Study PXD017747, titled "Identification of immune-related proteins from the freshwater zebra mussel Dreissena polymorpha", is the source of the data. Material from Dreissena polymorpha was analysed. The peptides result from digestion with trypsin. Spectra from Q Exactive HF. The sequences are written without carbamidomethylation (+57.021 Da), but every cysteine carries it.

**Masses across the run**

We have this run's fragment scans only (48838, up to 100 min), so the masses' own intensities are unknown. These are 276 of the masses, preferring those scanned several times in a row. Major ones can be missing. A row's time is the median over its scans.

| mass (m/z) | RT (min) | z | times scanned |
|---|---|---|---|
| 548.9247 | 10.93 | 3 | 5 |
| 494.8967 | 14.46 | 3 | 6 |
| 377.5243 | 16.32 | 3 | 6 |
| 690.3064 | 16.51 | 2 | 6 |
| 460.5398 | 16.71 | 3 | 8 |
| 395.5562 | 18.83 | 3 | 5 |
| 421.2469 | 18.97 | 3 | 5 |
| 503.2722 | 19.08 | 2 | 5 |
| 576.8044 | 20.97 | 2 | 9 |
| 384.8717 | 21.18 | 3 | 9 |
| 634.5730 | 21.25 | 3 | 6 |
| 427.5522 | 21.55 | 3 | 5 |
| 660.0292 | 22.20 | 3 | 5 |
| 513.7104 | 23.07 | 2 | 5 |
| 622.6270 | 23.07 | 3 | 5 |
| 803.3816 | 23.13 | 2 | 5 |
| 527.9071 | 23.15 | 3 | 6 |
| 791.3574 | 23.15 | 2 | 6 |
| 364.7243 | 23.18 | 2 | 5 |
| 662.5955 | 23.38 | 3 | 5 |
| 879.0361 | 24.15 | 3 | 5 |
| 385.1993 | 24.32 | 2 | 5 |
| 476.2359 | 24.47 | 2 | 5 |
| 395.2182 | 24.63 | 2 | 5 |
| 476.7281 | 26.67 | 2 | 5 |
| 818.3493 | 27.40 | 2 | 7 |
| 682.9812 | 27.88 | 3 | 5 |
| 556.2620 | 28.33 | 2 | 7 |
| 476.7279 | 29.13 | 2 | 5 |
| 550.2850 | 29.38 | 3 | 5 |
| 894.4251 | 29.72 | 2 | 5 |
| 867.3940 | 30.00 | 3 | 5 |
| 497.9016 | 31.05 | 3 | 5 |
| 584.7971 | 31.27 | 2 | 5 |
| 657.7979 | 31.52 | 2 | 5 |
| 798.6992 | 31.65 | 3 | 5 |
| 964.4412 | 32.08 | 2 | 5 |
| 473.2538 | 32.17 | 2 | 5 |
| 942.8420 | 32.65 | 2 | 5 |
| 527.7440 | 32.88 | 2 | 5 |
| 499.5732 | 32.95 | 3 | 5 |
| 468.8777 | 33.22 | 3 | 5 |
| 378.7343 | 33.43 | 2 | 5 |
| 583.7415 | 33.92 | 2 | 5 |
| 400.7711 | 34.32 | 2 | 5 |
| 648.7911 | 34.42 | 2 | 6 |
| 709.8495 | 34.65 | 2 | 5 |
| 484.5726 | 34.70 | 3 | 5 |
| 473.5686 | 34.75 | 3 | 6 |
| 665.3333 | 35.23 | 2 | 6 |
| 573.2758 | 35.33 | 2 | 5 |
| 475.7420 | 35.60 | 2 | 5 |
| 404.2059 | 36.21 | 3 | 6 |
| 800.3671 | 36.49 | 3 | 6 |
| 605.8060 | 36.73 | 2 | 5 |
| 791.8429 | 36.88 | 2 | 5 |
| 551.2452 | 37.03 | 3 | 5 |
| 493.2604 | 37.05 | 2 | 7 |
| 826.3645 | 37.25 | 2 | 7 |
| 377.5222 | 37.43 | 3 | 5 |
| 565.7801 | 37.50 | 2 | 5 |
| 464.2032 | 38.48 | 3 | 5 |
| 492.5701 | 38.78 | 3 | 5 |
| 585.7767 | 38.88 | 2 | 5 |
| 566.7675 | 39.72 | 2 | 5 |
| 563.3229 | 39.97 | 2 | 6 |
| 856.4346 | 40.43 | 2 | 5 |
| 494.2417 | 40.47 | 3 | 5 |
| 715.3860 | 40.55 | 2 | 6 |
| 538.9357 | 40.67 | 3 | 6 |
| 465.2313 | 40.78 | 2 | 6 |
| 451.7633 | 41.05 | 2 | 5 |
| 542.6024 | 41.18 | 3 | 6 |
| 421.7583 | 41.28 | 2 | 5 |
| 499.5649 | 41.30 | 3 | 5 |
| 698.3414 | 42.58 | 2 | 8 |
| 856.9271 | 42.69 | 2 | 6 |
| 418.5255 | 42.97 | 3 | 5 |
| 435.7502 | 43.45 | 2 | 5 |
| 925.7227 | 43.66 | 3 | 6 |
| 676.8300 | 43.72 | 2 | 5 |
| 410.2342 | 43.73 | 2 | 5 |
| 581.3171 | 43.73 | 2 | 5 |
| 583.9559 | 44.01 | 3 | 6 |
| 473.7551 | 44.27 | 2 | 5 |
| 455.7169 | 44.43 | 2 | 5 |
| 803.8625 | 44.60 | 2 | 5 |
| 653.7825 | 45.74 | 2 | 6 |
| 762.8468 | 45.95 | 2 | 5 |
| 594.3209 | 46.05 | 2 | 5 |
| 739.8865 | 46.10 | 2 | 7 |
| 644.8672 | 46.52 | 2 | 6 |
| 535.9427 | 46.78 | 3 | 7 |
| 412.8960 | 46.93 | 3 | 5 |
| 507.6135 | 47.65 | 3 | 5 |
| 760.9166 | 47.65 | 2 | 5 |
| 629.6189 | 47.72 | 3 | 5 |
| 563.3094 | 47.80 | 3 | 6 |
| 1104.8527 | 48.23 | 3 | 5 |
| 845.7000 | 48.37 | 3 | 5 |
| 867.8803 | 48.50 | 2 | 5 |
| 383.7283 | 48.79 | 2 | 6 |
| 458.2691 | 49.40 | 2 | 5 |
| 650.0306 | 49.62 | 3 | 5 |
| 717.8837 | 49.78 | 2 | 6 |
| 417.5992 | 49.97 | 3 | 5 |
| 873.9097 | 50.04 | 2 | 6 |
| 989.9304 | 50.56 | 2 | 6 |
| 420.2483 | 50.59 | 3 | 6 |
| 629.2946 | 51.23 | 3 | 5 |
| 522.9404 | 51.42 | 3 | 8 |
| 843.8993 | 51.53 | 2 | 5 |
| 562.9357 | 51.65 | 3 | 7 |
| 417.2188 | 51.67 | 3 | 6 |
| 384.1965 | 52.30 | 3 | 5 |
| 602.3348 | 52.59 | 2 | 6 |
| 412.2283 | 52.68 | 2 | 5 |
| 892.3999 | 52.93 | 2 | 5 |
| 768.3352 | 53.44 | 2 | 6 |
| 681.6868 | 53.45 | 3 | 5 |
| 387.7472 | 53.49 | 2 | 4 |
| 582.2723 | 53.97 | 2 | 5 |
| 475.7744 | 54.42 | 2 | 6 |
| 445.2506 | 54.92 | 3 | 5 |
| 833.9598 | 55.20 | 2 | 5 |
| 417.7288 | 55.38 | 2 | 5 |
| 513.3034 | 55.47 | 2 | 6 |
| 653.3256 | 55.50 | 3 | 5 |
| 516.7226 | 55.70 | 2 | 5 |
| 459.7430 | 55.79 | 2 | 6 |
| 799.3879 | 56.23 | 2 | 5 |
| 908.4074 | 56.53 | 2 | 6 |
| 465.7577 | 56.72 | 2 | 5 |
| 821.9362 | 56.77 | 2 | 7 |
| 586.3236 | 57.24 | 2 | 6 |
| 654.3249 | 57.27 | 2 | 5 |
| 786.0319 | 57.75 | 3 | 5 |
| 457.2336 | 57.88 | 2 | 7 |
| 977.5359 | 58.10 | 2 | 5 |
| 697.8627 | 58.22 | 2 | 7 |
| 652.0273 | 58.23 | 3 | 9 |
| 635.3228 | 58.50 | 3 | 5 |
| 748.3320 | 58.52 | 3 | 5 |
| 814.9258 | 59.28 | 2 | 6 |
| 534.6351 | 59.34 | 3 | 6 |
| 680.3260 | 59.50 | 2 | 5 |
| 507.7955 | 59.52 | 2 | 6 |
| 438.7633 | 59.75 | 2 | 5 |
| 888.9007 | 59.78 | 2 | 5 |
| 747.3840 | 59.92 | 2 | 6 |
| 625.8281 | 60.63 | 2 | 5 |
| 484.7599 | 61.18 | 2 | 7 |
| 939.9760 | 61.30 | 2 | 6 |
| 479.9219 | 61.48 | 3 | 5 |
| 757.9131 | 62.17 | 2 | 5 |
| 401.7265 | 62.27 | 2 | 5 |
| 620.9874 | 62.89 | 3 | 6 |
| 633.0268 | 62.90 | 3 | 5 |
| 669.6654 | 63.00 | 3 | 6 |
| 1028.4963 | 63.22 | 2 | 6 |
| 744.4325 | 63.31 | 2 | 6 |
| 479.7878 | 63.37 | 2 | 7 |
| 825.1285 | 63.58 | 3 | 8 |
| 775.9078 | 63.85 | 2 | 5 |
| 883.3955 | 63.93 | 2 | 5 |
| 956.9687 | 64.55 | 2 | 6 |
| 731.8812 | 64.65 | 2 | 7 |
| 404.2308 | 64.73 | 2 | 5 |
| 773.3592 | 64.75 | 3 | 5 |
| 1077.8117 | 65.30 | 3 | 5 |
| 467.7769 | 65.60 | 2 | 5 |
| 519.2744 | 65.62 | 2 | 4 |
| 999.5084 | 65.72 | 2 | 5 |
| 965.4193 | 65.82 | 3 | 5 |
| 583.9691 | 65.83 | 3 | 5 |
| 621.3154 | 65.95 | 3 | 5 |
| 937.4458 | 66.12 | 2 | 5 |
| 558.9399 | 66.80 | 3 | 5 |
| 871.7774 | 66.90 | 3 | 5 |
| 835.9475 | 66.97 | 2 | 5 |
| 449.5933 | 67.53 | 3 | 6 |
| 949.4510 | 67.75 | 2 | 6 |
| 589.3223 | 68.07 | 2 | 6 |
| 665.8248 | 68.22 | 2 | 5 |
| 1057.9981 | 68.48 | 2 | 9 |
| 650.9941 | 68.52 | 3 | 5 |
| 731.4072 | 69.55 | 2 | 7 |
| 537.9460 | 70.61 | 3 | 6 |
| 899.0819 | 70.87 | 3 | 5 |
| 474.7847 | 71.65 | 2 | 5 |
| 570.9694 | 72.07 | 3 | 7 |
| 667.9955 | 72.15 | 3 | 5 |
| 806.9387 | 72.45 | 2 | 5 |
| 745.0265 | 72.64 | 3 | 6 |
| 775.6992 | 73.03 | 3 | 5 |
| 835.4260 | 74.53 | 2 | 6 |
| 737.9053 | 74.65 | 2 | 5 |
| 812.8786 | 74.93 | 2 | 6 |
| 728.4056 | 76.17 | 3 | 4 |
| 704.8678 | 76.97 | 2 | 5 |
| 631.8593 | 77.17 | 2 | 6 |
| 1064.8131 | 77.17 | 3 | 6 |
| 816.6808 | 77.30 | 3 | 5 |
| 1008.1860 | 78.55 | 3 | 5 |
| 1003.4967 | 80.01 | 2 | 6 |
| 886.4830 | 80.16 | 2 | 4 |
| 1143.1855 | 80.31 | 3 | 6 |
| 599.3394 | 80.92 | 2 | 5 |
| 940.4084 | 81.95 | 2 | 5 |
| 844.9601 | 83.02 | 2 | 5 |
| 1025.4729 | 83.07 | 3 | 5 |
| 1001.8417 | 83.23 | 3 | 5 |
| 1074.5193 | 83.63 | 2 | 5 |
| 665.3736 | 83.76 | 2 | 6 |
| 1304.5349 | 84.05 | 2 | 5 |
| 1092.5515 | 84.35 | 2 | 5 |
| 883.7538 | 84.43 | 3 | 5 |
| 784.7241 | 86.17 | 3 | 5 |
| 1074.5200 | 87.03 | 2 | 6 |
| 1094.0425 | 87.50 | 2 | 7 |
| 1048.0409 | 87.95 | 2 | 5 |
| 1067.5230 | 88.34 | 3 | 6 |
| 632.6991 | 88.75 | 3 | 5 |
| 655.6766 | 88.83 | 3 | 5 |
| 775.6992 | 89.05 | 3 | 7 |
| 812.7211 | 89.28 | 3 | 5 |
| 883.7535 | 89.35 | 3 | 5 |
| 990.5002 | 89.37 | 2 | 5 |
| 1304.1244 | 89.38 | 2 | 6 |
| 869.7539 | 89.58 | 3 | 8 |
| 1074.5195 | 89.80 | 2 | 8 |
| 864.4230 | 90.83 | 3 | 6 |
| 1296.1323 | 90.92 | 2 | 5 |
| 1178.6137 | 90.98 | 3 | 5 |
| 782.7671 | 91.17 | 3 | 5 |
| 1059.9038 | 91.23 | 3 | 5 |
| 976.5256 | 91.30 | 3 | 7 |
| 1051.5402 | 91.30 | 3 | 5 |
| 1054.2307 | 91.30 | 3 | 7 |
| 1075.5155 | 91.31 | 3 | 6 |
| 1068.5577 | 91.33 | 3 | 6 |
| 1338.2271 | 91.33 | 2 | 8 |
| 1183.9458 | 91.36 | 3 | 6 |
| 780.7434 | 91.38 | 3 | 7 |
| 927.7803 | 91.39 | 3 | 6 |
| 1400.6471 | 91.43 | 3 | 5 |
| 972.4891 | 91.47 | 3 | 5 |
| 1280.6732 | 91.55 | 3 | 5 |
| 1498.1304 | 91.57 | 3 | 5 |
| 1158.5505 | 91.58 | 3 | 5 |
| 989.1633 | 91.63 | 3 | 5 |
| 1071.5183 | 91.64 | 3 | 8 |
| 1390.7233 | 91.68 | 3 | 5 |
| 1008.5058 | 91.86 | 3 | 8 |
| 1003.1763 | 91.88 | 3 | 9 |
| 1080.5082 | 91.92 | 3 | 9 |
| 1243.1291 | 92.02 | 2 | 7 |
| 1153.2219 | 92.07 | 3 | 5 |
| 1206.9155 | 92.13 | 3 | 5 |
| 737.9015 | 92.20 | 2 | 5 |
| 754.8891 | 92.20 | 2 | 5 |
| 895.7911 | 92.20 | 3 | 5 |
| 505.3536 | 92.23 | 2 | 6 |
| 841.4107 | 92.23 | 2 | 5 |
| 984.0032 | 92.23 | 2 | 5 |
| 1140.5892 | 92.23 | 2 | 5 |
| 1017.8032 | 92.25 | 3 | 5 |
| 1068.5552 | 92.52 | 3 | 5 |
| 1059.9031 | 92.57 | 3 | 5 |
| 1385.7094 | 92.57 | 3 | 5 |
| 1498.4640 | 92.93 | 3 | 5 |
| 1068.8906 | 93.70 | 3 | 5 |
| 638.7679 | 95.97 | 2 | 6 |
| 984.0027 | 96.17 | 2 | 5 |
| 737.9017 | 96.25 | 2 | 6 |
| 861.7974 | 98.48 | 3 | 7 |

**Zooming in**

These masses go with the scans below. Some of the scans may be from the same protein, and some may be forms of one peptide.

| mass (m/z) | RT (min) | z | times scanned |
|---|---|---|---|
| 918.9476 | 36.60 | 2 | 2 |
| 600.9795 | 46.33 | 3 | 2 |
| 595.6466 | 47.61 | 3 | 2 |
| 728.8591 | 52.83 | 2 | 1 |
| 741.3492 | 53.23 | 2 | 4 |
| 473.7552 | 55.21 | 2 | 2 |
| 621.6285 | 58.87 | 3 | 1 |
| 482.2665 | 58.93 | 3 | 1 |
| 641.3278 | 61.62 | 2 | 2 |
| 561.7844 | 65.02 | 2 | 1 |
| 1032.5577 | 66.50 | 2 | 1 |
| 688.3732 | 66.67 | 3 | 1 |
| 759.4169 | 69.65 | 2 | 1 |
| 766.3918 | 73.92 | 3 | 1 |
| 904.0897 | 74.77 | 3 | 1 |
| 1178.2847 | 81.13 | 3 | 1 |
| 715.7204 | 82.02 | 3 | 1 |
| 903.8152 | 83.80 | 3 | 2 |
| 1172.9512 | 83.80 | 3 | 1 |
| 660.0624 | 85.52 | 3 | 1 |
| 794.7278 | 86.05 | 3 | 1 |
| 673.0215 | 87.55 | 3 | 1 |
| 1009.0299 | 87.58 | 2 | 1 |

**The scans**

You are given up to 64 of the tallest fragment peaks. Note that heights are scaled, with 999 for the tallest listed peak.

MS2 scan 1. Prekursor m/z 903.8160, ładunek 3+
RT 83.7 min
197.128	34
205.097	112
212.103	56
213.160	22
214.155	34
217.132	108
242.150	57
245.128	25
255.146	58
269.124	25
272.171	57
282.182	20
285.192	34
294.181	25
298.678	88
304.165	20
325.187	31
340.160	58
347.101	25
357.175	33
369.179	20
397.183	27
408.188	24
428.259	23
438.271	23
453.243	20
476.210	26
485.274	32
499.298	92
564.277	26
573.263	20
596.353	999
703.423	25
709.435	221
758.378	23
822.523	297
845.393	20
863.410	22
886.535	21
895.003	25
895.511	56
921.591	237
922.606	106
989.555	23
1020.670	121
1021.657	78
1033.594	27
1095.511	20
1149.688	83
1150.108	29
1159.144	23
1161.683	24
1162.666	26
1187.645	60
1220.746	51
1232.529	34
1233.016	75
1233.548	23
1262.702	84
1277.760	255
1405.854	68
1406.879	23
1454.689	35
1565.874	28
Putative peptide: GFMGPNQLADCLKGAEVVLIPAGVPR - 99%
Protein: Malate dehydrogenase (DPMN_015917, A0A9D4S426)
Labelled peaks: 272.171 is y2, 428.259 is y4, 499.298 is y5, 596.353 is y6, 298.678 is y6(2+), 709.435 is y7, 822.523 is y8, 921.591 is y9, 1020.670 is y10, 1149.688 is y11, 1220.746 is y12, 1277.760 is y13, 1405.854 is y14, 703.423 is y14(2+), 989.555 is y19(2+), 1159.144 is y22(2+), 1187.645 is y23(2+), 205.097 is b2, 845.393 is b8, 255.146 is y2-NH3, 197.128 is int VP, 212.103 is int PN, 213.160 is int VL, 214.155 is int QL-CO, 242.150 is int QL, 269.124 is int GPN, 282.182 is int IPA, 325.187 is int PAGV, 340.160 is int PNQ, 347.101 is int ADC, 357.175 is int GAEV, 397.183 is int GPNQ, 453.243 is int PNQL

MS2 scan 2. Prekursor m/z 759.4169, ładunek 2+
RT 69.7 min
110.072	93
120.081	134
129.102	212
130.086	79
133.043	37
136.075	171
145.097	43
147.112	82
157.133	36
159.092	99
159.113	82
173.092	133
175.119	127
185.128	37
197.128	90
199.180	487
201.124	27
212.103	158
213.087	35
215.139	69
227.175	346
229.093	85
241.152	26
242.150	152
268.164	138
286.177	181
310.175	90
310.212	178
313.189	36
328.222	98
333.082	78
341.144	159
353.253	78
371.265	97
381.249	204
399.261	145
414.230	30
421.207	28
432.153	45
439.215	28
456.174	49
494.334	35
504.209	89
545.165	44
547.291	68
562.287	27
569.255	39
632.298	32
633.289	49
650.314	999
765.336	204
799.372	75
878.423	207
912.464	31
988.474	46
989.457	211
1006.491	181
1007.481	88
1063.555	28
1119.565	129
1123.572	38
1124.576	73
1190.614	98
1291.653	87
Putative peptide: ILTAIQIDPNEYK - 99%
Protein: Myosin heavy chain (DPMN_182601, A0A9D4I5J7)
Labelled peaks: 147.112 is y1, 310.175 is y2, 439.215 is y3, 650.314 is y5, 765.336 is y6, 878.423 is y7, 1006.491 is y8, 1119.565 is y9, 1190.614 is y10, 1291.653 is y11, 227.175 is b2, 328.222 is b3, 399.261 is b4, 129.102 is y1-H2O, 130.086 is y1-NH3, 421.207 is y3-H2O, 632.298 is y5-H2O, 633.289 is y5-NH3, 988.474 is y8-H2O, 989.457 is y8-NH3, 310.212 is b3-H2O, 381.249 is b4-H2O, 494.334 is b5-H2O, 199.180 is a2, 371.265 is a4, 145.097 is int TA-CO, 157.133 is int AI-CO, 173.092 is int TA, 185.128 is int AI, 197.128 is int LT-H2O, 212.103 is int PN, 213.087 is int DP, 215.139 is int LT, 242.150 is int IQ, 268.164 is int LTA-H2O, 286.177 is int LTA, 313.189 is int AIQ, 341.144 is int PNE, 456.174 is int DPNE, 504.209 is int PNEY, 136.075 is immonium Y

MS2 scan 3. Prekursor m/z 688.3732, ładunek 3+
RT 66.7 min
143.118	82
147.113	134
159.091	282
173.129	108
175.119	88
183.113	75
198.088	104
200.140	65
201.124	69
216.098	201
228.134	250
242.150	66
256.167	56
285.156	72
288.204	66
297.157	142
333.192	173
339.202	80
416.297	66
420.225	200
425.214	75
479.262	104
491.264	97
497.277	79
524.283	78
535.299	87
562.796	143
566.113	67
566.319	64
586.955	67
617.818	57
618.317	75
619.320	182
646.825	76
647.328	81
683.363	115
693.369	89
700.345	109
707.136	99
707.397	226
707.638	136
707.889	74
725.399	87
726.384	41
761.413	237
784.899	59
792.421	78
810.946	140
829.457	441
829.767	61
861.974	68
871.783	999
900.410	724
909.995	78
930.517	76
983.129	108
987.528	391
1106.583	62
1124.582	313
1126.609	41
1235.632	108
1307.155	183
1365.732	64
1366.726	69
Putative peptide: GGINTVGVLQHGTPLGAASWK - 99%
Protein: Uncharacterized protein (DPMN_045246, A0A9D4HZQ6)
Labelled peaks: 147.113 is y1, 333.192 is y2, 420.225 is y3, 491.264 is y4, 619.320 is y6, 829.457 is y8, 987.528 is y10, 1124.582 is y11, 562.796 is y11(2+), 1365.732 is y13, 683.363 is y13(2+), 761.413 is y15(2+), 810.946 is y16(2+), 228.134 is b3, 1106.583 is y11-H2O, 618.317 is y12-NH3(2+), 425.214 is b5-H2O, 524.283 is b6-H2O, 200.140 is a3, 173.129 is int TV-CO, 183.113 is int TV-H2O, 198.088 is int NT-H2O, 201.124 is int TV, 216.098 is int NT, 242.150 is int LQ, 256.167 is int VGV, 285.156 is int GIN, 339.202 is int PLGA, 159.091 is immonium W, 1366.726 is y13 13C

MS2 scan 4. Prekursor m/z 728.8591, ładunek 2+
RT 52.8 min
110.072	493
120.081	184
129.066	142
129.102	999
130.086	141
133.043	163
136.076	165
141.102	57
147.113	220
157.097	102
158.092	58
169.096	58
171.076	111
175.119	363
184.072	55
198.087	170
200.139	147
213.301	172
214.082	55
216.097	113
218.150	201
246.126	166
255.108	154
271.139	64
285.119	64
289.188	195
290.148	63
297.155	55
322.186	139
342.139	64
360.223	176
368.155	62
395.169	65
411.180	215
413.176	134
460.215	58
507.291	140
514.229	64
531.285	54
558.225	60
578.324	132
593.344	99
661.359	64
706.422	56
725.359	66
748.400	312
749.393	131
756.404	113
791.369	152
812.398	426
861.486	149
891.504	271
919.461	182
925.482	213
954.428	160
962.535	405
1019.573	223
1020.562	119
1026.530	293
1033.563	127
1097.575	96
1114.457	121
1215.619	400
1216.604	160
Putative peptide: AGSGSATLSM[+15.9949]AFAAAK - 99%
Protein: Malate dehydrogenase (DPMN_015917, A0A9D4S426)
Labelled peaks: 147.113 is y1, 218.150 is y2, 289.188 is y3, 360.223 is y4, 507.291 is y5, 578.324 is y6, 725.359 is y7, 812.398 is y8, 925.482 is y9, 1026.530 is y10, 1097.575 is y11, 129.066 is b2, 216.097 is b3, 129.102 is y1-H2O, 130.086 is y1-NH3, 200.139 is y2-H2O, 748.400 is y8-CH4SO, 861.486 is y9-CH4SO, 962.535 is y10-CH4SO, 1033.563 is y11-CH4SO, 198.087 is b3-H2O, 255.108 is b4-H2O, 342.139 is b5-H2O, 413.176 is b6-H2O, 514.229 is b7-H2O, 290.148 is int AFA, 120.081 is immonium F

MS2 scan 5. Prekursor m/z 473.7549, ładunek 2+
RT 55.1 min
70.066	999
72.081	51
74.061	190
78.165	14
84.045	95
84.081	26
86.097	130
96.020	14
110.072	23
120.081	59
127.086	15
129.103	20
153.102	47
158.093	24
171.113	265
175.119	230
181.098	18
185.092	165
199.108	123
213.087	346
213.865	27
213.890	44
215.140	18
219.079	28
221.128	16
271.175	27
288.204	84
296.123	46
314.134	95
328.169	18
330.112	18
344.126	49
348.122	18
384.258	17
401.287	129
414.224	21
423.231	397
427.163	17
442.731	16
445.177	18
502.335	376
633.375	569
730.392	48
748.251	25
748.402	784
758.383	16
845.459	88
Putative peptide: TPDMTLLR - 99%
Protein: Uncharacterized protein (DPMN_105043, A0A9D4HAV9)
Labelled peaks: 175.119 is y1, 288.204 is y2, 401.287 is y3, 502.335 is y4, 633.375 is y5, 748.402 is y6, 845.459 is y7, 423.231 is y7(2+), 199.108 is b2, 314.134 is b3, 445.177 is b4, 158.093 is y1-NH3, 271.175 is y2-NH3, 384.258 is y3-NH3, 730.392 is y6-H2O, 414.224 is y7-H2O(2+), 181.098 is b2-H2O, 296.123 is b3-H2O, 427.163 is b4-H2O, 74.061 is a1, 171.113 is a2, 185.092 is int PD-CO, 213.087 is int PD, 215.140 is int TL, 330.112 is int DMT-H2O, 344.126 is int PDM, 348.122 is int DMT, 70.066 is immonium P, 86.097 is immonium L/I

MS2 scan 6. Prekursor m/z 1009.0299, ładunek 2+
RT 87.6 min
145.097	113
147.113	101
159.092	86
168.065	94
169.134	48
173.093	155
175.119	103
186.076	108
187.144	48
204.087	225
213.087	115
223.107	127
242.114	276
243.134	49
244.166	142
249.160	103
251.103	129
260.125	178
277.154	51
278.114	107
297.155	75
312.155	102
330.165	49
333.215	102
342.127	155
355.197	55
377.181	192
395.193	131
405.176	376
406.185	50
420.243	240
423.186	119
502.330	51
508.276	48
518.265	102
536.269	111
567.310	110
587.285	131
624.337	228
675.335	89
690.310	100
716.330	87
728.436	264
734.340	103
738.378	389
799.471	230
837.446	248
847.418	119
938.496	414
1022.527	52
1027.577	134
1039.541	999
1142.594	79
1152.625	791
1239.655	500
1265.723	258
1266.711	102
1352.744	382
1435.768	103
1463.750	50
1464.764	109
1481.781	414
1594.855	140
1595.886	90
Putative peptide: TASYIESLITTVNGFSSVK - 99%
Protein: Fibrinogen C-terminal domain-containing protein (DPMN_084409, A0A9D3YBR1)
Labelled peaks: 147.113 is y1, 333.215 is y3, 420.243 is y4, 567.310 is y5, 624.337 is y6, 738.378 is y7, 837.446 is y8, 938.496 is y9, 1039.541 is y10, 1152.625 is y11, 1265.723 is y12, 1352.744 is y13, 1481.781 is y14, 1594.855 is y15, 173.093 is b2, 260.125 is b3, 423.186 is b4, 536.269 is b5, 1022.527 is y10-NH3, 1463.750 is y14-H2O, 1464.764 is y14-NH3, 242.114 is b3-H2O, 405.176 is b4-H2O, 518.265 is b5-H2O, 734.340 is b7-H2O, 847.418 is b8-H2O, 145.097 is a2, 395.193 is a4, 508.276 is a5, 223.107 is int SY-CO, 243.134 is int IE, 249.160 is int YI-CO, 251.103 is int SY, 277.154 is int YI, 312.155 is int IES-H2O, 330.165 is int IES

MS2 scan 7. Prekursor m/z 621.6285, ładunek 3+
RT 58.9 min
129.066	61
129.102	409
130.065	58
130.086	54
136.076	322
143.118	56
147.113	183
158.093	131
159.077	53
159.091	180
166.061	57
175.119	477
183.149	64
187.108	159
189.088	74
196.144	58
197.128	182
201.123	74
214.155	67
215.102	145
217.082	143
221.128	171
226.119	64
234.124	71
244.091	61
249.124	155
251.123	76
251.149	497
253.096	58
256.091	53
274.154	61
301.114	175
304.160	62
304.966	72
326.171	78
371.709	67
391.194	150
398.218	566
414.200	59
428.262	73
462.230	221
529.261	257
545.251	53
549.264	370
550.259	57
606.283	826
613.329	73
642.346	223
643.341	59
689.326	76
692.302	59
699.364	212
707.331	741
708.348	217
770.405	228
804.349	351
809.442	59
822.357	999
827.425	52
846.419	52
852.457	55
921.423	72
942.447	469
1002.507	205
Putative peptide: LHFMLGAGDVDTGSASER - 99%
Protein: Uncharacterized protein (DPMN_157300, A0A9D4INR0)
Labelled peaks: 175.119 is y1, 304.160 is y2, 391.194 is y3, 462.230 is y4, 549.264 is y5, 606.283 is y6, 707.331 is y7, 822.357 is y8, 921.423 is y9, 251.149 is b2, 398.218 is b3, 529.261 is b4, 642.346 is b5, 699.364 is b6, 770.405 is b7, 827.425 is b8, 942.447 is b9, 158.093 is y1-NH3, 689.326 is y7-H2O, 804.349 is y8-H2O, 129.066 is int GA, 159.077 is int TG, 187.108 is int DV-CO, 189.088 is int DT-CO, 215.102 is int DV, 217.082 is int DT, 244.091 is int AGD, 301.114 is int GAGD

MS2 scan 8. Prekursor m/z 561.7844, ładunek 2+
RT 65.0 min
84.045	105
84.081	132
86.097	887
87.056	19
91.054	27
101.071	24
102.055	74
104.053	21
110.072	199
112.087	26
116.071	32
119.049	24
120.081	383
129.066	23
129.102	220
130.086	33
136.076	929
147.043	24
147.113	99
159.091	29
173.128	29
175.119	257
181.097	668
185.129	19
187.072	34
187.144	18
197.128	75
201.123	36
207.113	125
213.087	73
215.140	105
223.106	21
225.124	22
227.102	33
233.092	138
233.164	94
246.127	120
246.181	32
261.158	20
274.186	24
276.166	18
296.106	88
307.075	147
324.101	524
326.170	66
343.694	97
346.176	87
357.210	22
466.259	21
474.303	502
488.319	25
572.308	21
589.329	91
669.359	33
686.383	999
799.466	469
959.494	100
Putative peptide: YCLPDLSVR - 99%
Protein: Uncharacterized protein (DPMN_045246, A0A9D4HZQ6)
Labelled peaks: 175.119 is y1, 274.186 is y2, 474.303 is y4, 589.329 is y5, 686.383 is y6, 343.694 is y6(2+), 799.466 is y7, 959.494 is y8, 324.101 is b2, 572.308 is y5-NH3, 669.359 is y6-NH3, 296.106 is a2, 173.128 is int LS-CO, 201.123 is int LS, 213.087 is int PD, 326.170 is int LPD, 86.097 is immonium L/I, 112.087 is immonium R-NH3, 136.076 is immonium Y

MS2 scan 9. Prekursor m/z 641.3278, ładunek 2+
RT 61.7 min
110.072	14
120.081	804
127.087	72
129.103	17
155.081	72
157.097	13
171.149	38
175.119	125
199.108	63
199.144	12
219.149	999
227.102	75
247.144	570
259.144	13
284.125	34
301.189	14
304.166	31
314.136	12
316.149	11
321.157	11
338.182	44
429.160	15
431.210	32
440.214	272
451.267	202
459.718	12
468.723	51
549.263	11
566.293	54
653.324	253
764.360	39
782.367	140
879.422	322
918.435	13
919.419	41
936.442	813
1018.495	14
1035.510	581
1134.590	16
Putative peptide: FVVGPESDLYR - 99%
Protein: Fibrinogen C-terminal domain-containing protein (DPMN_084409, A0A9D3YBR1)
Labelled peaks: 175.119 is y1, 338.182 is y2, 451.267 is y3, 566.293 is y4, 653.324 is y5, 782.367 is y6, 879.422 is y7, 440.214 is y7(2+), 936.442 is y8, 468.723 is y8(2+), 1035.510 is y9, 247.144 is b2, 321.157 is y2-NH3, 549.263 is y4-NH3, 764.360 is y6-H2O, 431.210 is y7-H2O(2+), 918.435 is y8-H2O, 919.419 is y8-NH3, 459.718 is y8-H2O(2+), 219.149 is a2, 127.087 is int GP-CO, 129.103 is int VG-CO, 155.081 is int GP, 157.097 is int VG, 171.149 is int VV-CO, 199.108 is int PE-CO, 199.144 is int VV, 227.102 is int PE, 284.125 is int GPE, 314.136 is int PES, 316.149 is int SDL, 429.160 is int PESD, 120.081 is immonium F

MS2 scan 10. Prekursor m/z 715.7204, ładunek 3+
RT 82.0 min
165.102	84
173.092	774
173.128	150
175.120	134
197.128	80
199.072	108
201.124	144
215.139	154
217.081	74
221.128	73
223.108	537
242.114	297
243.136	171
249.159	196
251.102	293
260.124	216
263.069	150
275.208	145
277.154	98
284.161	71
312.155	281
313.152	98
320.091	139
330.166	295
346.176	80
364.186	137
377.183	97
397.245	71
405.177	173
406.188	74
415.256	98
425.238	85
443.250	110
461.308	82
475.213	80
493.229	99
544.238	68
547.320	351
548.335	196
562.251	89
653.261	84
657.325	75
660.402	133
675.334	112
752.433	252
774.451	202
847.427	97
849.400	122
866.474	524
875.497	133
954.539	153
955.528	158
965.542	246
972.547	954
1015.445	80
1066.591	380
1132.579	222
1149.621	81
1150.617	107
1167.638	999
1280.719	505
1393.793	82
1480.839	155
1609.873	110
Against scan 6, this peptide measures about 128.09 Da heavier. The peaks in common include that scan's b2 and b3. Shifted by that mass: that scan's y1 to 275.208 (y2 here), y3 to 461.308 (y4 here), y4 to 548.335 (y5 here), y6 to 752.433 (y7 here), y7 to 866.474 (y8 here).
Putative peptide: TASYIESLITTVNGFSSVKK - 99%
Protein: Fibrinogen C-terminal domain-containing protein (DPMN_084409, A0A9D3YBR1)
Labelled peaks: 275.208 is y2, 461.308 is y4, 548.335 is y5, 752.433 is y7, 866.474 is y8, 965.542 is y9, 1066.591 is y10, 1167.638 is y11, 1280.719 is y12, 1393.793 is y13, 1480.839 is y14, 1609.873 is y15, 173.092 is b2, 260.124 is b3, 1149.621 is y11-H2O, 1150.617 is y11-NH3, 242.114 is b3-H2O, 405.177 is b4-H2O, 847.427 is b8-H2O, 173.128 is int SL-CO, 197.128 is int IT-H2O, 199.072 is int ES-H2O, 201.124 is int SL, 215.139 is int IT, 217.081 is int ES, 223.108 is int SY-CO, 243.136 is int IE, 249.159 is int YI-CO, 251.102 is int SY, 277.154 is int YI, 312.155 is int IES-H2O, 330.166 is int IES, 346.176 is int SYI-H2O, 364.186 is int SYI, 415.256 is int SLIT, 443.250 is int IESL, 493.229 is int SYIE

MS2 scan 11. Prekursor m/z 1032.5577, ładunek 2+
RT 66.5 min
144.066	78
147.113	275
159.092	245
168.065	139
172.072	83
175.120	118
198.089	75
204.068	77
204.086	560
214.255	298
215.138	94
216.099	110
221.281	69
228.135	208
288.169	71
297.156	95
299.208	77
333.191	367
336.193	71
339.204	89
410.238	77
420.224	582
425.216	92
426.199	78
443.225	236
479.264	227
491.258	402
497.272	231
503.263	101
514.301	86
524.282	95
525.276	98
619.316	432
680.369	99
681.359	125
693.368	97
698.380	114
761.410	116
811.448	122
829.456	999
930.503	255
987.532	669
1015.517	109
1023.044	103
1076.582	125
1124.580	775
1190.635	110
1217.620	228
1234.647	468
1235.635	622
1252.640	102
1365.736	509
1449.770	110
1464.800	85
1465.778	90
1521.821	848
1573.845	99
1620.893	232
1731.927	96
Putative peptide: GGINTVGVLQHGTPLGAASWK isolated at M+1 - 99%
Protein: Uncharacterized protein (DPMN_045246, A0A9D4HZQ6)
Labelled peaks: 147.113 is y1, 333.191 is y2, 420.224 is y3, 491.258 is y4, 619.316 is y6, 829.456 is y8, 930.503 is y9, 987.532 is y10, 1124.580 is y11, 1252.640 is y12, 1365.736 is y13, 1464.800 is y14, 1521.821 is y15, 761.410 is y15(2+), 1620.893 is y16, 228.135 is b3, 443.225 is b5, 698.380 is b8, 1076.582 is b11, 1234.647 is b13, 811.448 is y8-H2O, 1235.635 is y12-NH3, 425.216 is b5-H2O, 426.199 is b5-NH3, 524.282 is b6-H2O, 525.276 is b6-NH3, 680.369 is b8-H2O, 681.359 is b8-NH3, 1217.620 is b13-NH3, 1023.044 is p-H2O(2+), 198.089 is int NT-H2O, 216.099 is int NT, 339.204 is int PLGA, 410.238 is int PLGAA, 497.272 is int PLGAAS, 159.092 is immonium W

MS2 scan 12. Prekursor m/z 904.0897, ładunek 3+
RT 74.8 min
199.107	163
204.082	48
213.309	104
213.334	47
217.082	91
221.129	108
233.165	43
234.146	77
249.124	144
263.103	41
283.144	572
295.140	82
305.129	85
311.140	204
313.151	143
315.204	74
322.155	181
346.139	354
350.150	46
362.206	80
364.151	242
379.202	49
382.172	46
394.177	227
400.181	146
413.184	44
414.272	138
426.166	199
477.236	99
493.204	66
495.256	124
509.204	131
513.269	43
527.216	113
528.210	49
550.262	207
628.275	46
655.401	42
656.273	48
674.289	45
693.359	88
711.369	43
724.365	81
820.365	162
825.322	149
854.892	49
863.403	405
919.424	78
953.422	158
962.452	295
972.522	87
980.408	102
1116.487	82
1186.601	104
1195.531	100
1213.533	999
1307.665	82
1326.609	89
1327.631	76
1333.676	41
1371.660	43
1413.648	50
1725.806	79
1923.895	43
Putative peptide: YFDTFIPTPTNSLPYKCDGVCSK - 99%
Protein: Uncharacterized protein (DPMN_045246, A0A9D4HZQ6)
Labelled peaks: 234.146 is y2, 394.177 is y3, 550.262 is y5, 825.322 is y7, 953.422 is y8, 1116.487 is y9, 1213.533 is y10, 1326.609 is y11, 1413.648 is y12, 1725.806 is y15, 863.403 is y15(2+), 1923.895 is y17, 962.452 is y17(2+), 311.140 is b2, 426.166 is b3, 527.216 is b4, 674.289 is b5, 1195.531 is y10-H2O, 854.892 is y15-NH3(2+), 509.204 is b4-H2O, 656.273 is b5-H2O, 283.144 is a2, 199.107 is int PT, 217.082 is int DT, 221.129 is int TF-CO, 249.124 is int TF, 263.103 is int FD, 295.140 is int PTN-H2O, 313.151 is int PTN, 346.139 is int FDT-H2O, 362.206 is int TFI, 364.151 is int FDT, 400.181 is int PTNS, 477.236 is int DTFI, 513.269 is int PTNSL

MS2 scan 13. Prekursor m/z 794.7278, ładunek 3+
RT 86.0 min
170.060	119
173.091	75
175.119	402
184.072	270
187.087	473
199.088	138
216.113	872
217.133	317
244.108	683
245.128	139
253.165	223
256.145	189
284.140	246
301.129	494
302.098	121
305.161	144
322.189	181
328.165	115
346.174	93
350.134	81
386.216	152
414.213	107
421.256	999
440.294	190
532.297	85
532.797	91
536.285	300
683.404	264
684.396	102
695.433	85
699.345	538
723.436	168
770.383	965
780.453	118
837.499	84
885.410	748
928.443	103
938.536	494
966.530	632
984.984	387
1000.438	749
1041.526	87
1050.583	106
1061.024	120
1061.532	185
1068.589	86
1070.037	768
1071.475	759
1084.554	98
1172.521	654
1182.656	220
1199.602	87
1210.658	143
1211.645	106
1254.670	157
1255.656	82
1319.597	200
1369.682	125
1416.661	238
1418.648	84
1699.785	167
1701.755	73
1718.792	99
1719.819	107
Putative peptide: no confident match

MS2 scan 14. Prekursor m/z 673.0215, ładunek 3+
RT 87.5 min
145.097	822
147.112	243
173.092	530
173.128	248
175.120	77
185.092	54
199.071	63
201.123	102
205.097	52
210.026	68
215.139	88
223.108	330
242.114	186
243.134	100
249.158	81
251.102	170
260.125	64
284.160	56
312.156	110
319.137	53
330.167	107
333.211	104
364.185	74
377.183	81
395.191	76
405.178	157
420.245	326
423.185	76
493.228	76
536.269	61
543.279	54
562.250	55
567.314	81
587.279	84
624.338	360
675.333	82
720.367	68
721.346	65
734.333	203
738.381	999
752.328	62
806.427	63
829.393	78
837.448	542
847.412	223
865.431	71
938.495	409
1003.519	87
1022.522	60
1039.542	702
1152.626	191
Same neutral mass as scan 6, at another charge and at about the same time. Shared peaks include that scan's y4, y5, y6, y7, y8, y9, y10 and y11.
Putative peptide: TASYIESLITTVNGFSSVK - 99%
Protein: Fibrinogen C-terminal domain-containing protein (DPMN_084409, A0A9D3YBR1)
Labelled peaks: 147.112 is y1, 333.211 is y3, 420.245 is y4, 567.314 is y5, 284.160 is y5(2+), 624.338 is y6, 738.381 is y7, 837.448 is y8, 938.495 is y9, 1039.542 is y10, 1152.626 is y11, 173.092 is b2, 260.125 is b3, 423.185 is b4, 536.269 is b5, 865.431 is b8, 720.367 is y7-H2O, 721.346 is y7-NH3, 1022.522 is y10-NH3, 242.114 is b3-H2O, 405.178 is b4-H2O, 734.333 is b7-H2O, 847.412 is b8-H2O, 145.097 is a2, 395.191 is a4, 173.128 is int SL-CO, 201.123 is int SL, 205.097 is int GF, 215.139 is int IT, 223.108 is int SY-CO, 243.134 is int IE, 251.102 is int SY, 312.156 is int IES-H2O, 319.137 is int NGF, 330.167 is int IES, 364.185 is int SYI, 493.228 is int SYIE

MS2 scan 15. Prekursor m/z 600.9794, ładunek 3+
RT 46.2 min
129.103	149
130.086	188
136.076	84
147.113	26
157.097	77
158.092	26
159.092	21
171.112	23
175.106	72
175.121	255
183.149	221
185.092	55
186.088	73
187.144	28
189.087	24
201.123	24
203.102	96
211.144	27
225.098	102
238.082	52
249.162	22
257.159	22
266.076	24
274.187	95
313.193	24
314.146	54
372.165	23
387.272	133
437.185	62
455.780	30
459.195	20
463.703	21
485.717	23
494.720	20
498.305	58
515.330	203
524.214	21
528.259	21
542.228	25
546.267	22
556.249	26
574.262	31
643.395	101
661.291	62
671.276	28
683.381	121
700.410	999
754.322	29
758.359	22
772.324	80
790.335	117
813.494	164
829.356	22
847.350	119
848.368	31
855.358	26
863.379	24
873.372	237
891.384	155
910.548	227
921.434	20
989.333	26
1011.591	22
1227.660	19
Putative peptide: TTFAH[+15.9949]SETPIGQQLVR - 70%; or another sequence or form - 30%
Protein: Fibrinogen C-terminal domain-containing protein (DPMN_084409, A0A9D3YBR1), if the peptide is right
Labelled peaks: 175.121 is y1, 274.187 is y2, 387.272 is y3, 515.330 is y4, 643.395 is y5, 700.410 is y6, 813.494 is y7, 910.548 is y8, 455.780 is y8(2+), 1011.591 is y9, 1227.660 is y11, 203.102 is b2, 574.262 is b5, 661.291 is b6, 790.335 is b7, 891.384 is b8, 494.720 is b9(2+), 158.092 is y1-NH3, 257.159 is y2-NH3, 498.305 is y4-NH3, 683.381 is y6-NH3, 185.092 is b2-H2O, 556.249 is b5-H2O, 772.324 is b7-H2O, 873.372 is b8-H2O, 437.185 is b8-H2O(2+), 485.717 is b9-H2O(2+), 175.106 is a2, 546.267 is a5, 171.112 is int IG, 183.149 is int PI-CO, 186.088 is int GQ, 211.144 is int PI, 225.098 is int AH[+15.9949], 314.146 is int GQQ, 372.165 is int FAH[+15.9949], 459.195 is int FAH[+15.9949]S

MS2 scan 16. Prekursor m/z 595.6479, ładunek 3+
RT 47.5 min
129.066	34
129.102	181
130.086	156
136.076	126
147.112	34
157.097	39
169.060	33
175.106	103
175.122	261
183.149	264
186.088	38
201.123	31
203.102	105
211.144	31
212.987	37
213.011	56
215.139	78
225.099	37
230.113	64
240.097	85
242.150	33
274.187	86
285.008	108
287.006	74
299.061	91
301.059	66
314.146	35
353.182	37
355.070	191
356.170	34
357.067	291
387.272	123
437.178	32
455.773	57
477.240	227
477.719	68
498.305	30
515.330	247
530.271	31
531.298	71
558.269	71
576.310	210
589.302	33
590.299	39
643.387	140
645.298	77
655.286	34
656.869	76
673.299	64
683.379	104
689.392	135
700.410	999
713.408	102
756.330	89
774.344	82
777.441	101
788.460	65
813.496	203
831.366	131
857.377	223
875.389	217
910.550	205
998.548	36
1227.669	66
Putative peptide: TTFAHSETPIGQQLVR - 99%
Protein: Fibrinogen C-terminal domain-containing protein (DPMN_084409, A0A9D3YBR1)
Labelled peaks: 175.122 is y1, 274.187 is y2, 387.272 is y3, 515.330 is y4, 643.387 is y5, 700.410 is y6, 813.496 is y7, 910.550 is y8, 455.773 is y8(2+), 1227.669 is y11, 203.102 is b2, 558.269 is b5, 645.298 is b6, 774.344 is b7, 875.389 is b8, 498.305 is y4-NH3, 683.379 is y6-NH3, 314.146 is b6-H2O(2+), 756.330 is b7-H2O, 857.377 is b8-H2O, 477.719 is b9-H2O(2+), 175.106 is a2, 530.271 is a5, 183.149 is int PI-CO, 186.088 is int GQ, 211.144 is int PI, 225.099 is int HS, 242.150 is int QL, 356.170 is int FAH

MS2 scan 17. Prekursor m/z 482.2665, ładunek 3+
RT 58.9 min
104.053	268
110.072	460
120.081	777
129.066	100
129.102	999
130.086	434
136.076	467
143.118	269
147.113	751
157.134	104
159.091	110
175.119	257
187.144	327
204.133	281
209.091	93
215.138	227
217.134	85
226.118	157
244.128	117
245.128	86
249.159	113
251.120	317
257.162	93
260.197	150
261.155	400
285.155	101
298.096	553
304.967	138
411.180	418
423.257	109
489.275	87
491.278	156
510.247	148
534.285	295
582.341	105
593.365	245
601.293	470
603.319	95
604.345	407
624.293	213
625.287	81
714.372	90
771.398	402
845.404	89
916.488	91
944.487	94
Putative peptide: CHLVNINGLYLK isolated at M+1 - 98%
Protein: Fibrinogen C-terminal domain-containing protein (DPMN_084409, A0A9D3YBR1)
Labelled peaks: 147.113 is y1, 260.197 is y2, 423.257 is y3, 593.365 is y5, 298.096 is b2, 411.180 is b3, 510.247 is b4, 624.293 is b5, 129.102 is y1-H2O, 130.086 is y1-NH3, 285.155 is int ING, 110.072 is immonium H, 136.076 is immonium Y

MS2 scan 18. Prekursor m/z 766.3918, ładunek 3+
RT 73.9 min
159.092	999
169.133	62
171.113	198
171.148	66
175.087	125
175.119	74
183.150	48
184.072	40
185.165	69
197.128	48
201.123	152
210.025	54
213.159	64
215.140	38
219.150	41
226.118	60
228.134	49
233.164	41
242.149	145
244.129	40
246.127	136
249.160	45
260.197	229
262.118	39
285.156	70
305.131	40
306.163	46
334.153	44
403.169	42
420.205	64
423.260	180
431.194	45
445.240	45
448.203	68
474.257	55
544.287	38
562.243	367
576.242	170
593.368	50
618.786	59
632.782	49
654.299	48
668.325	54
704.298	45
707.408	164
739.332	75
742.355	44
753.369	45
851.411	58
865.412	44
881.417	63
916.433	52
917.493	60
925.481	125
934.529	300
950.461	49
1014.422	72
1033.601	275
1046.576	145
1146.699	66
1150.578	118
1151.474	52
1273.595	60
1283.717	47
Putative peptide: GGFWYDKCHLVNINGLYLK - 99%
Protein: Fibrinogen C-terminal domain-containing protein (DPMN_084409, A0A9D3YBR1)
Labelled peaks: 260.197 is y2, 423.260 is y3, 593.368 is y5, 707.408 is y6, 934.529 is y8, 1033.601 is y9, 1146.699 is y10, 925.481 is y15(2+), 262.118 is b3, 448.203 is b4, 1014.422 is b8, 1151.474 is b9, 576.242 is b9(2+), 632.782 is b10(2+), 739.332 is b12(2+), 881.417 is b15(2+), 917.493 is y8-NH3, 420.205 is a4, 171.113 is int GL, 185.165 is int LV-CO, 213.159 is int LV, 228.134 is int NI, 244.129 is int DK, 285.156 is int ING, 306.163 is int FW-CO, 334.153 is int FW, 159.092 is immonium W

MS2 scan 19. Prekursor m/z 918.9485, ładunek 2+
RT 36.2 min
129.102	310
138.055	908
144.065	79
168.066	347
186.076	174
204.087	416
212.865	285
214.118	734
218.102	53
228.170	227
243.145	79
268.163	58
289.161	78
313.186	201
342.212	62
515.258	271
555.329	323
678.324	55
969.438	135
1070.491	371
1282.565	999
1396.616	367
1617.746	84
Putative peptide: VNVKNPDTGAYYPENR - 99%
Protein: Uncharacterized protein (DPMN_045246, A0A9D4HZQ6)
Labelled peaks: 289.161 is y2, 515.258 is y4, 678.324 is y5, 969.438 is y8, 1070.491 is y9, 1282.565 is y11, 1396.616 is y12, 214.118 is b2, 313.186 is b3, 555.329 is b5, 228.170 is int VK, 243.145 is int KN, 342.212 is int NVK

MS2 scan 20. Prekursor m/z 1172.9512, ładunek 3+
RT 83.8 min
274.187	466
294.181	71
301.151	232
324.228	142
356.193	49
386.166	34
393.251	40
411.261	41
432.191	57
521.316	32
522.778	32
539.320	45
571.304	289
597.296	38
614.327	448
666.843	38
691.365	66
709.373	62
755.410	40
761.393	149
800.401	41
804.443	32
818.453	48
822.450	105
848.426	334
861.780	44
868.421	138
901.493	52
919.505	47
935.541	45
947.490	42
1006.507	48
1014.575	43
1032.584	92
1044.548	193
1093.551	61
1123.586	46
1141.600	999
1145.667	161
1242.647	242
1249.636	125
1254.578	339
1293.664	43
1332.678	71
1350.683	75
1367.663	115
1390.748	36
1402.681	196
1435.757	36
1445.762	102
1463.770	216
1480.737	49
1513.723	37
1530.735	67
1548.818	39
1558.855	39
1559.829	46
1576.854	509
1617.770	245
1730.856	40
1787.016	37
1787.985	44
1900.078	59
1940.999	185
Putative peptide: SVNMPIIGGHSGVTIIPLISQCTPPVSFPQDVR - 99%
Protein: Malate dehydrogenase (DPMN_015917, A0A9D4S426)
Labelled peaks: 274.187 is y2, 614.327 is y5, 761.393 is y6, 848.426 is y7, 947.490 is y8, 1044.548 is y9, 522.778 is y9(2+), 1141.600 is y10, 571.304 is y10(2+), 1242.647 is y11, 1402.681 is y12, 1530.735 is y13, 1617.770 is y14, 1730.856 is y15, 1940.999 is y17, 301.151 is b3, 432.191 is b4, 755.410 is b7, 1006.507 is b10, 1093.551 is b11, 1249.636 is b13, 1350.683 is b14, 1463.770 is b15, 1576.854 is b16, 1900.078 is b19, 597.296 is y5-NH3, 1123.586 is y10-H2O, 1513.723 is y13-NH3, 1332.678 is b14-H2O, 666.843 is b14-H2O(2+), 1445.762 is b15-H2O, 1558.855 is b16-H2O, 1559.829 is b16-NH3, 294.181 is int PPV, 324.228 is int PII, 411.261 is int PLIS, 539.320 is int PLISQ

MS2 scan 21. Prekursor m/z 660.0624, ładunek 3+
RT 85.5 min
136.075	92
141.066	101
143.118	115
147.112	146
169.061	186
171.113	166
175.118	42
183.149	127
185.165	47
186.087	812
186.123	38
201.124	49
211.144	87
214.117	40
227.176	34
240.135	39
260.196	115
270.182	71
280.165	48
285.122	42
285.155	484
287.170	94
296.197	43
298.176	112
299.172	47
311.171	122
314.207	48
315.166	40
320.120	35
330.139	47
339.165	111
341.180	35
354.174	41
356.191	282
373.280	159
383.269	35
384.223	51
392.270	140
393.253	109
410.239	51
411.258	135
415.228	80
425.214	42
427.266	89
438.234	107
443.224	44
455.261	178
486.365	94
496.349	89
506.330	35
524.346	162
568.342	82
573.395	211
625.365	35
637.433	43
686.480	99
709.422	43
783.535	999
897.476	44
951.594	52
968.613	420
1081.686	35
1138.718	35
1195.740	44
Putative peptide: ANVAVLGASGGIGQPLSLLLK - 99%
Protein: Malate dehydrogenase (DPMN_015917, A0A9D4S426)
Labelled peaks: 147.112 is y1, 260.196 is y2, 373.280 is y3, 486.365 is y4, 573.395 is y5, 686.480 is y6, 783.535 is y7, 392.270 is y7(2+), 968.613 is y9, 1081.686 is y10, 1138.718 is y11, 1195.740 is y12, 186.087 is b2, 285.155 is b3, 356.191 is b4, 455.261 is b5, 568.342 is b6, 625.365 is b7, 897.476 is b11, 383.269 is y7-H2O(2+), 951.594 is y9-NH3, 169.061 is b2-NH3, 339.165 is b4-NH3, 438.234 is b5-NH3, 427.266 is a5, 143.118 is int VA-CO, 171.113 is int VA, 183.149 is int PL-CO, 186.123 is int NV-CO, 201.124 is int LS, 211.144 is int PL, 214.117 is int NV, 227.176 is int LL, 270.182 is int VAV, 280.165 is int PLS-H2O, 296.197 is int LSL-H2O, 298.176 is int PLS, 299.172 is int IGQ, 314.207 is int LSL, 315.166 is int SGGI, 384.223 is int NVAV, 411.258 is int PLSL, 524.346 is int PLSLL

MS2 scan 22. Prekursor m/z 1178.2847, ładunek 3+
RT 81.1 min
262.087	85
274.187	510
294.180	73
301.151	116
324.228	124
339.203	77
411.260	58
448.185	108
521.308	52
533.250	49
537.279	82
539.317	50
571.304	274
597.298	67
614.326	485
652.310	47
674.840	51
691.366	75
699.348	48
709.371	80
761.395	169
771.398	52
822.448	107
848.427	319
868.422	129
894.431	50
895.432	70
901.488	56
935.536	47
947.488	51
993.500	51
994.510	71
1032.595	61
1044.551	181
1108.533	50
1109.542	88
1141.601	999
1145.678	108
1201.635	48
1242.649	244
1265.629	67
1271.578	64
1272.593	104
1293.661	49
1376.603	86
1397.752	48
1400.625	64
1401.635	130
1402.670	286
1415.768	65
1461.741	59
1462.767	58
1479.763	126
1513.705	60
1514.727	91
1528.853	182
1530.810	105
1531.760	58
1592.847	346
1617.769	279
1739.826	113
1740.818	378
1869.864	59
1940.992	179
Against scan 20, this peptide measures about 16.00 Da heavier. Recurring here: scan 20's y8, y9, y10, y10(2+), y11, y12, y14 and y17. Shifted by that mass: scan 20's b4 to 448.185, b11 to 1109.542, b13 to 1265.629, b15 to 1479.763, b16 to 1592.847.
Putative peptide: SVNM[+15.9949]PIIGGHSGVTIIPLISQCTPPVSFPQDVR - 99%
Protein: Malate dehydrogenase (DPMN_015917, A0A9D4S426)
Labelled peaks: 274.187 is y2, 614.326 is y5, 761.395 is y6, 848.427 is y7, 947.488 is y8, 1044.551 is y9, 1141.601 is y10, 571.304 is y10(2+), 1242.649 is y11, 1402.670 is y12, 1617.769 is y14, 1940.992 is y17, 301.151 is b3, 448.185 is b4, 1109.542 is b11, 1265.629 is b13, 1479.763 is b15, 1592.847 is b16, 597.298 is y5-NH3, 1513.705 is y13-NH3, 868.422 is b9-NH3, 1201.635 is b13-CH4SO, 674.840 is b14-H2O(2+), 1415.768 is b15-CH4SO, 1461.741 is b15-H2O, 1528.853 is b16-CH4SO, 262.087 is int NM[+15.9949], 294.180 is int PPV, 324.228 is int PII, 411.260 is int PLIS, 539.317 is int PLISQ, 699.348 is int PLISQC

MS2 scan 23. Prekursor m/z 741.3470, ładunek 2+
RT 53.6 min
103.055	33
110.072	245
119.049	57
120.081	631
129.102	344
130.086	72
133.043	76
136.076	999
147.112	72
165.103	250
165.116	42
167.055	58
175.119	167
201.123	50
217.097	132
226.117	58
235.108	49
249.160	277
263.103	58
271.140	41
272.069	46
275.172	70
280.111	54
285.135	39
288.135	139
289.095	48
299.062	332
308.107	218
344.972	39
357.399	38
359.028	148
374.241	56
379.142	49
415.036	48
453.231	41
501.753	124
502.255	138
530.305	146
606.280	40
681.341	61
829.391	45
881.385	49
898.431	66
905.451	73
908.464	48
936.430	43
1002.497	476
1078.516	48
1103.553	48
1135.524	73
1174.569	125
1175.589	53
Putative peptide: FCATPPYDGNLAR - 99%
Protein: Sorbitol dehydrogenase (DPMN_113037, A0A9D4KHG1)
Labelled peaks: 175.119 is y1, 530.305 is y5, 905.451 is y8, 453.231 is y8(2+), 1002.497 is y9, 501.753 is y9(2+), 1103.553 is y10, 1174.569 is y11, 308.107 is b2, 379.142 is b3, 280.111 is a2, 120.081 is immonium F, 133.043 is immonium C(cam), 136.076 is immonium Y, 502.255 is y9(2+) 13C

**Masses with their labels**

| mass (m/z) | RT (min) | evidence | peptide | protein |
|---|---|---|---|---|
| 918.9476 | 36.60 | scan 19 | VNVKNPDTGAYYPENR | Uncharacterized protein (A0A9D4HZQ6) |
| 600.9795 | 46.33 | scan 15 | TTFAH[+15.9949]SETPIGQQLVR (uncertain) | Fibrinogen C-terminal domain-containing protein (A0A9D3YBR1), if the peptide is right |
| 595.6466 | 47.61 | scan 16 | TTFAHSETPIGQQLVR | Fibrinogen C-terminal domain-containing protein (A0A9D3YBR1) |
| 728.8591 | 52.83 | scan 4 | AGSGSATLSM[+15.9949]AFAAAK | Malate dehydrogenase (A0A9D4S426) |
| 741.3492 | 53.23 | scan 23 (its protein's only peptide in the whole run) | FCATPPYDGNLAR | Sorbitol dehydrogenase (A0A9D4KHG1) (rests on one peptide) |
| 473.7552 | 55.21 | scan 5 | TPDMTLLR | Uncharacterized protein (A0A9D4HAV9) |
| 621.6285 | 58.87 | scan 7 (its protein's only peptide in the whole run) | LHFMLGAGDVDTGSASER | Uncharacterized protein (A0A9D4INR0) (rests on one peptide) |
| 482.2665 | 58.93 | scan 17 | CHLVNINGLYLK isolated at M+1 | Fibrinogen C-terminal domain-containing protein (A0A9D3YBR1) |
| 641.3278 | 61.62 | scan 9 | FVVGPESDLYR | Fibrinogen C-terminal domain-containing protein (A0A9D3YBR1) |
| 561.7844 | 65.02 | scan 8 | YCLPDLSVR | Uncharacterized protein (A0A9D4HZQ6) |
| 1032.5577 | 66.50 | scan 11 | GGINTVGVLQHGTPLGAASWK isolated at M+1 | Uncharacterized protein (A0A9D4HZQ6) |
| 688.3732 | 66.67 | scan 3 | GGINTVGVLQHGTPLGAASWK | Uncharacterized protein (A0A9D4HZQ6) |
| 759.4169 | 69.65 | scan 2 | ILTAIQIDPNEYK | Myosin heavy chain (A0A9D4I5J7) |
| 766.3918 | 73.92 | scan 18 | GGFWYDKCHLVNINGLYLK | Fibrinogen C-terminal domain-containing protein (A0A9D3YBR1) |
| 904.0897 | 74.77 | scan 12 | YFDTFIPTPTNSLPYKCDGVCSK | Uncharacterized protein (A0A9D4HZQ6) |
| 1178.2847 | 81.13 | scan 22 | SVNM[+15.9949]PIIGGHSGVTIIPLISQCTPPVSFPQDVR | Malate dehydrogenase (A0A9D4S426) |
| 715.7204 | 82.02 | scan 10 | TASYIESLITTVNGFSSVKK | Fibrinogen C-terminal domain-containing protein (A0A9D3YBR1) |
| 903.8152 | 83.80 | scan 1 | GFMGPNQLADCLKGAEVVLIPAGVPR | Malate dehydrogenase (A0A9D4S426) |
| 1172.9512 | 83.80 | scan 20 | SVNMPIIGGHSGVTIIPLISQCTPPVSFPQDVR | Malate dehydrogenase (A0A9D4S426) |
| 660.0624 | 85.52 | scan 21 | ANVAVLGASGGIGQPLSLLLK | Malate dehydrogenase (A0A9D4S426) |
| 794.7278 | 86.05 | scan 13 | unlabelled | - |
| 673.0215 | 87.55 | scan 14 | TASYIESLITTVNGFSSVK | Fibrinogen C-terminal domain-containing protein (A0A9D3YBR1) |
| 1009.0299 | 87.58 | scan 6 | TASYIESLITTVNGFSSVK | Fibrinogen C-terminal domain-containing protein (A0A9D3YBR1) |

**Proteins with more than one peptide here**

- Scans 1, 4, 20, 21 and 22: 4 peptides of Malate dehydrogenase (DPMN_015917, A0A9D4S426). These scans cover residues 25-45, 79-104, 191-223 and 242-257 of its 337 residues.
- Scans 3, 8, 11, 12 and 19: 4 peptides of Uncharacterized protein (DPMN_045246, A0A9D4HZQ6). These scans cover residues 79-101, 115-130, 157-165 and 225-245 of its 247 residues.
- Scans 6, 9, 10, 14, 16, 17 and 18: 6 peptides of Fibrinogen C-terminal domain-containing protein (DPMN_084409, A0A9D3YBR1). These scans cover residues 48-63, 103-122, 255-265 and 304-322 of its 354 residues. Scan 15 may belong here too.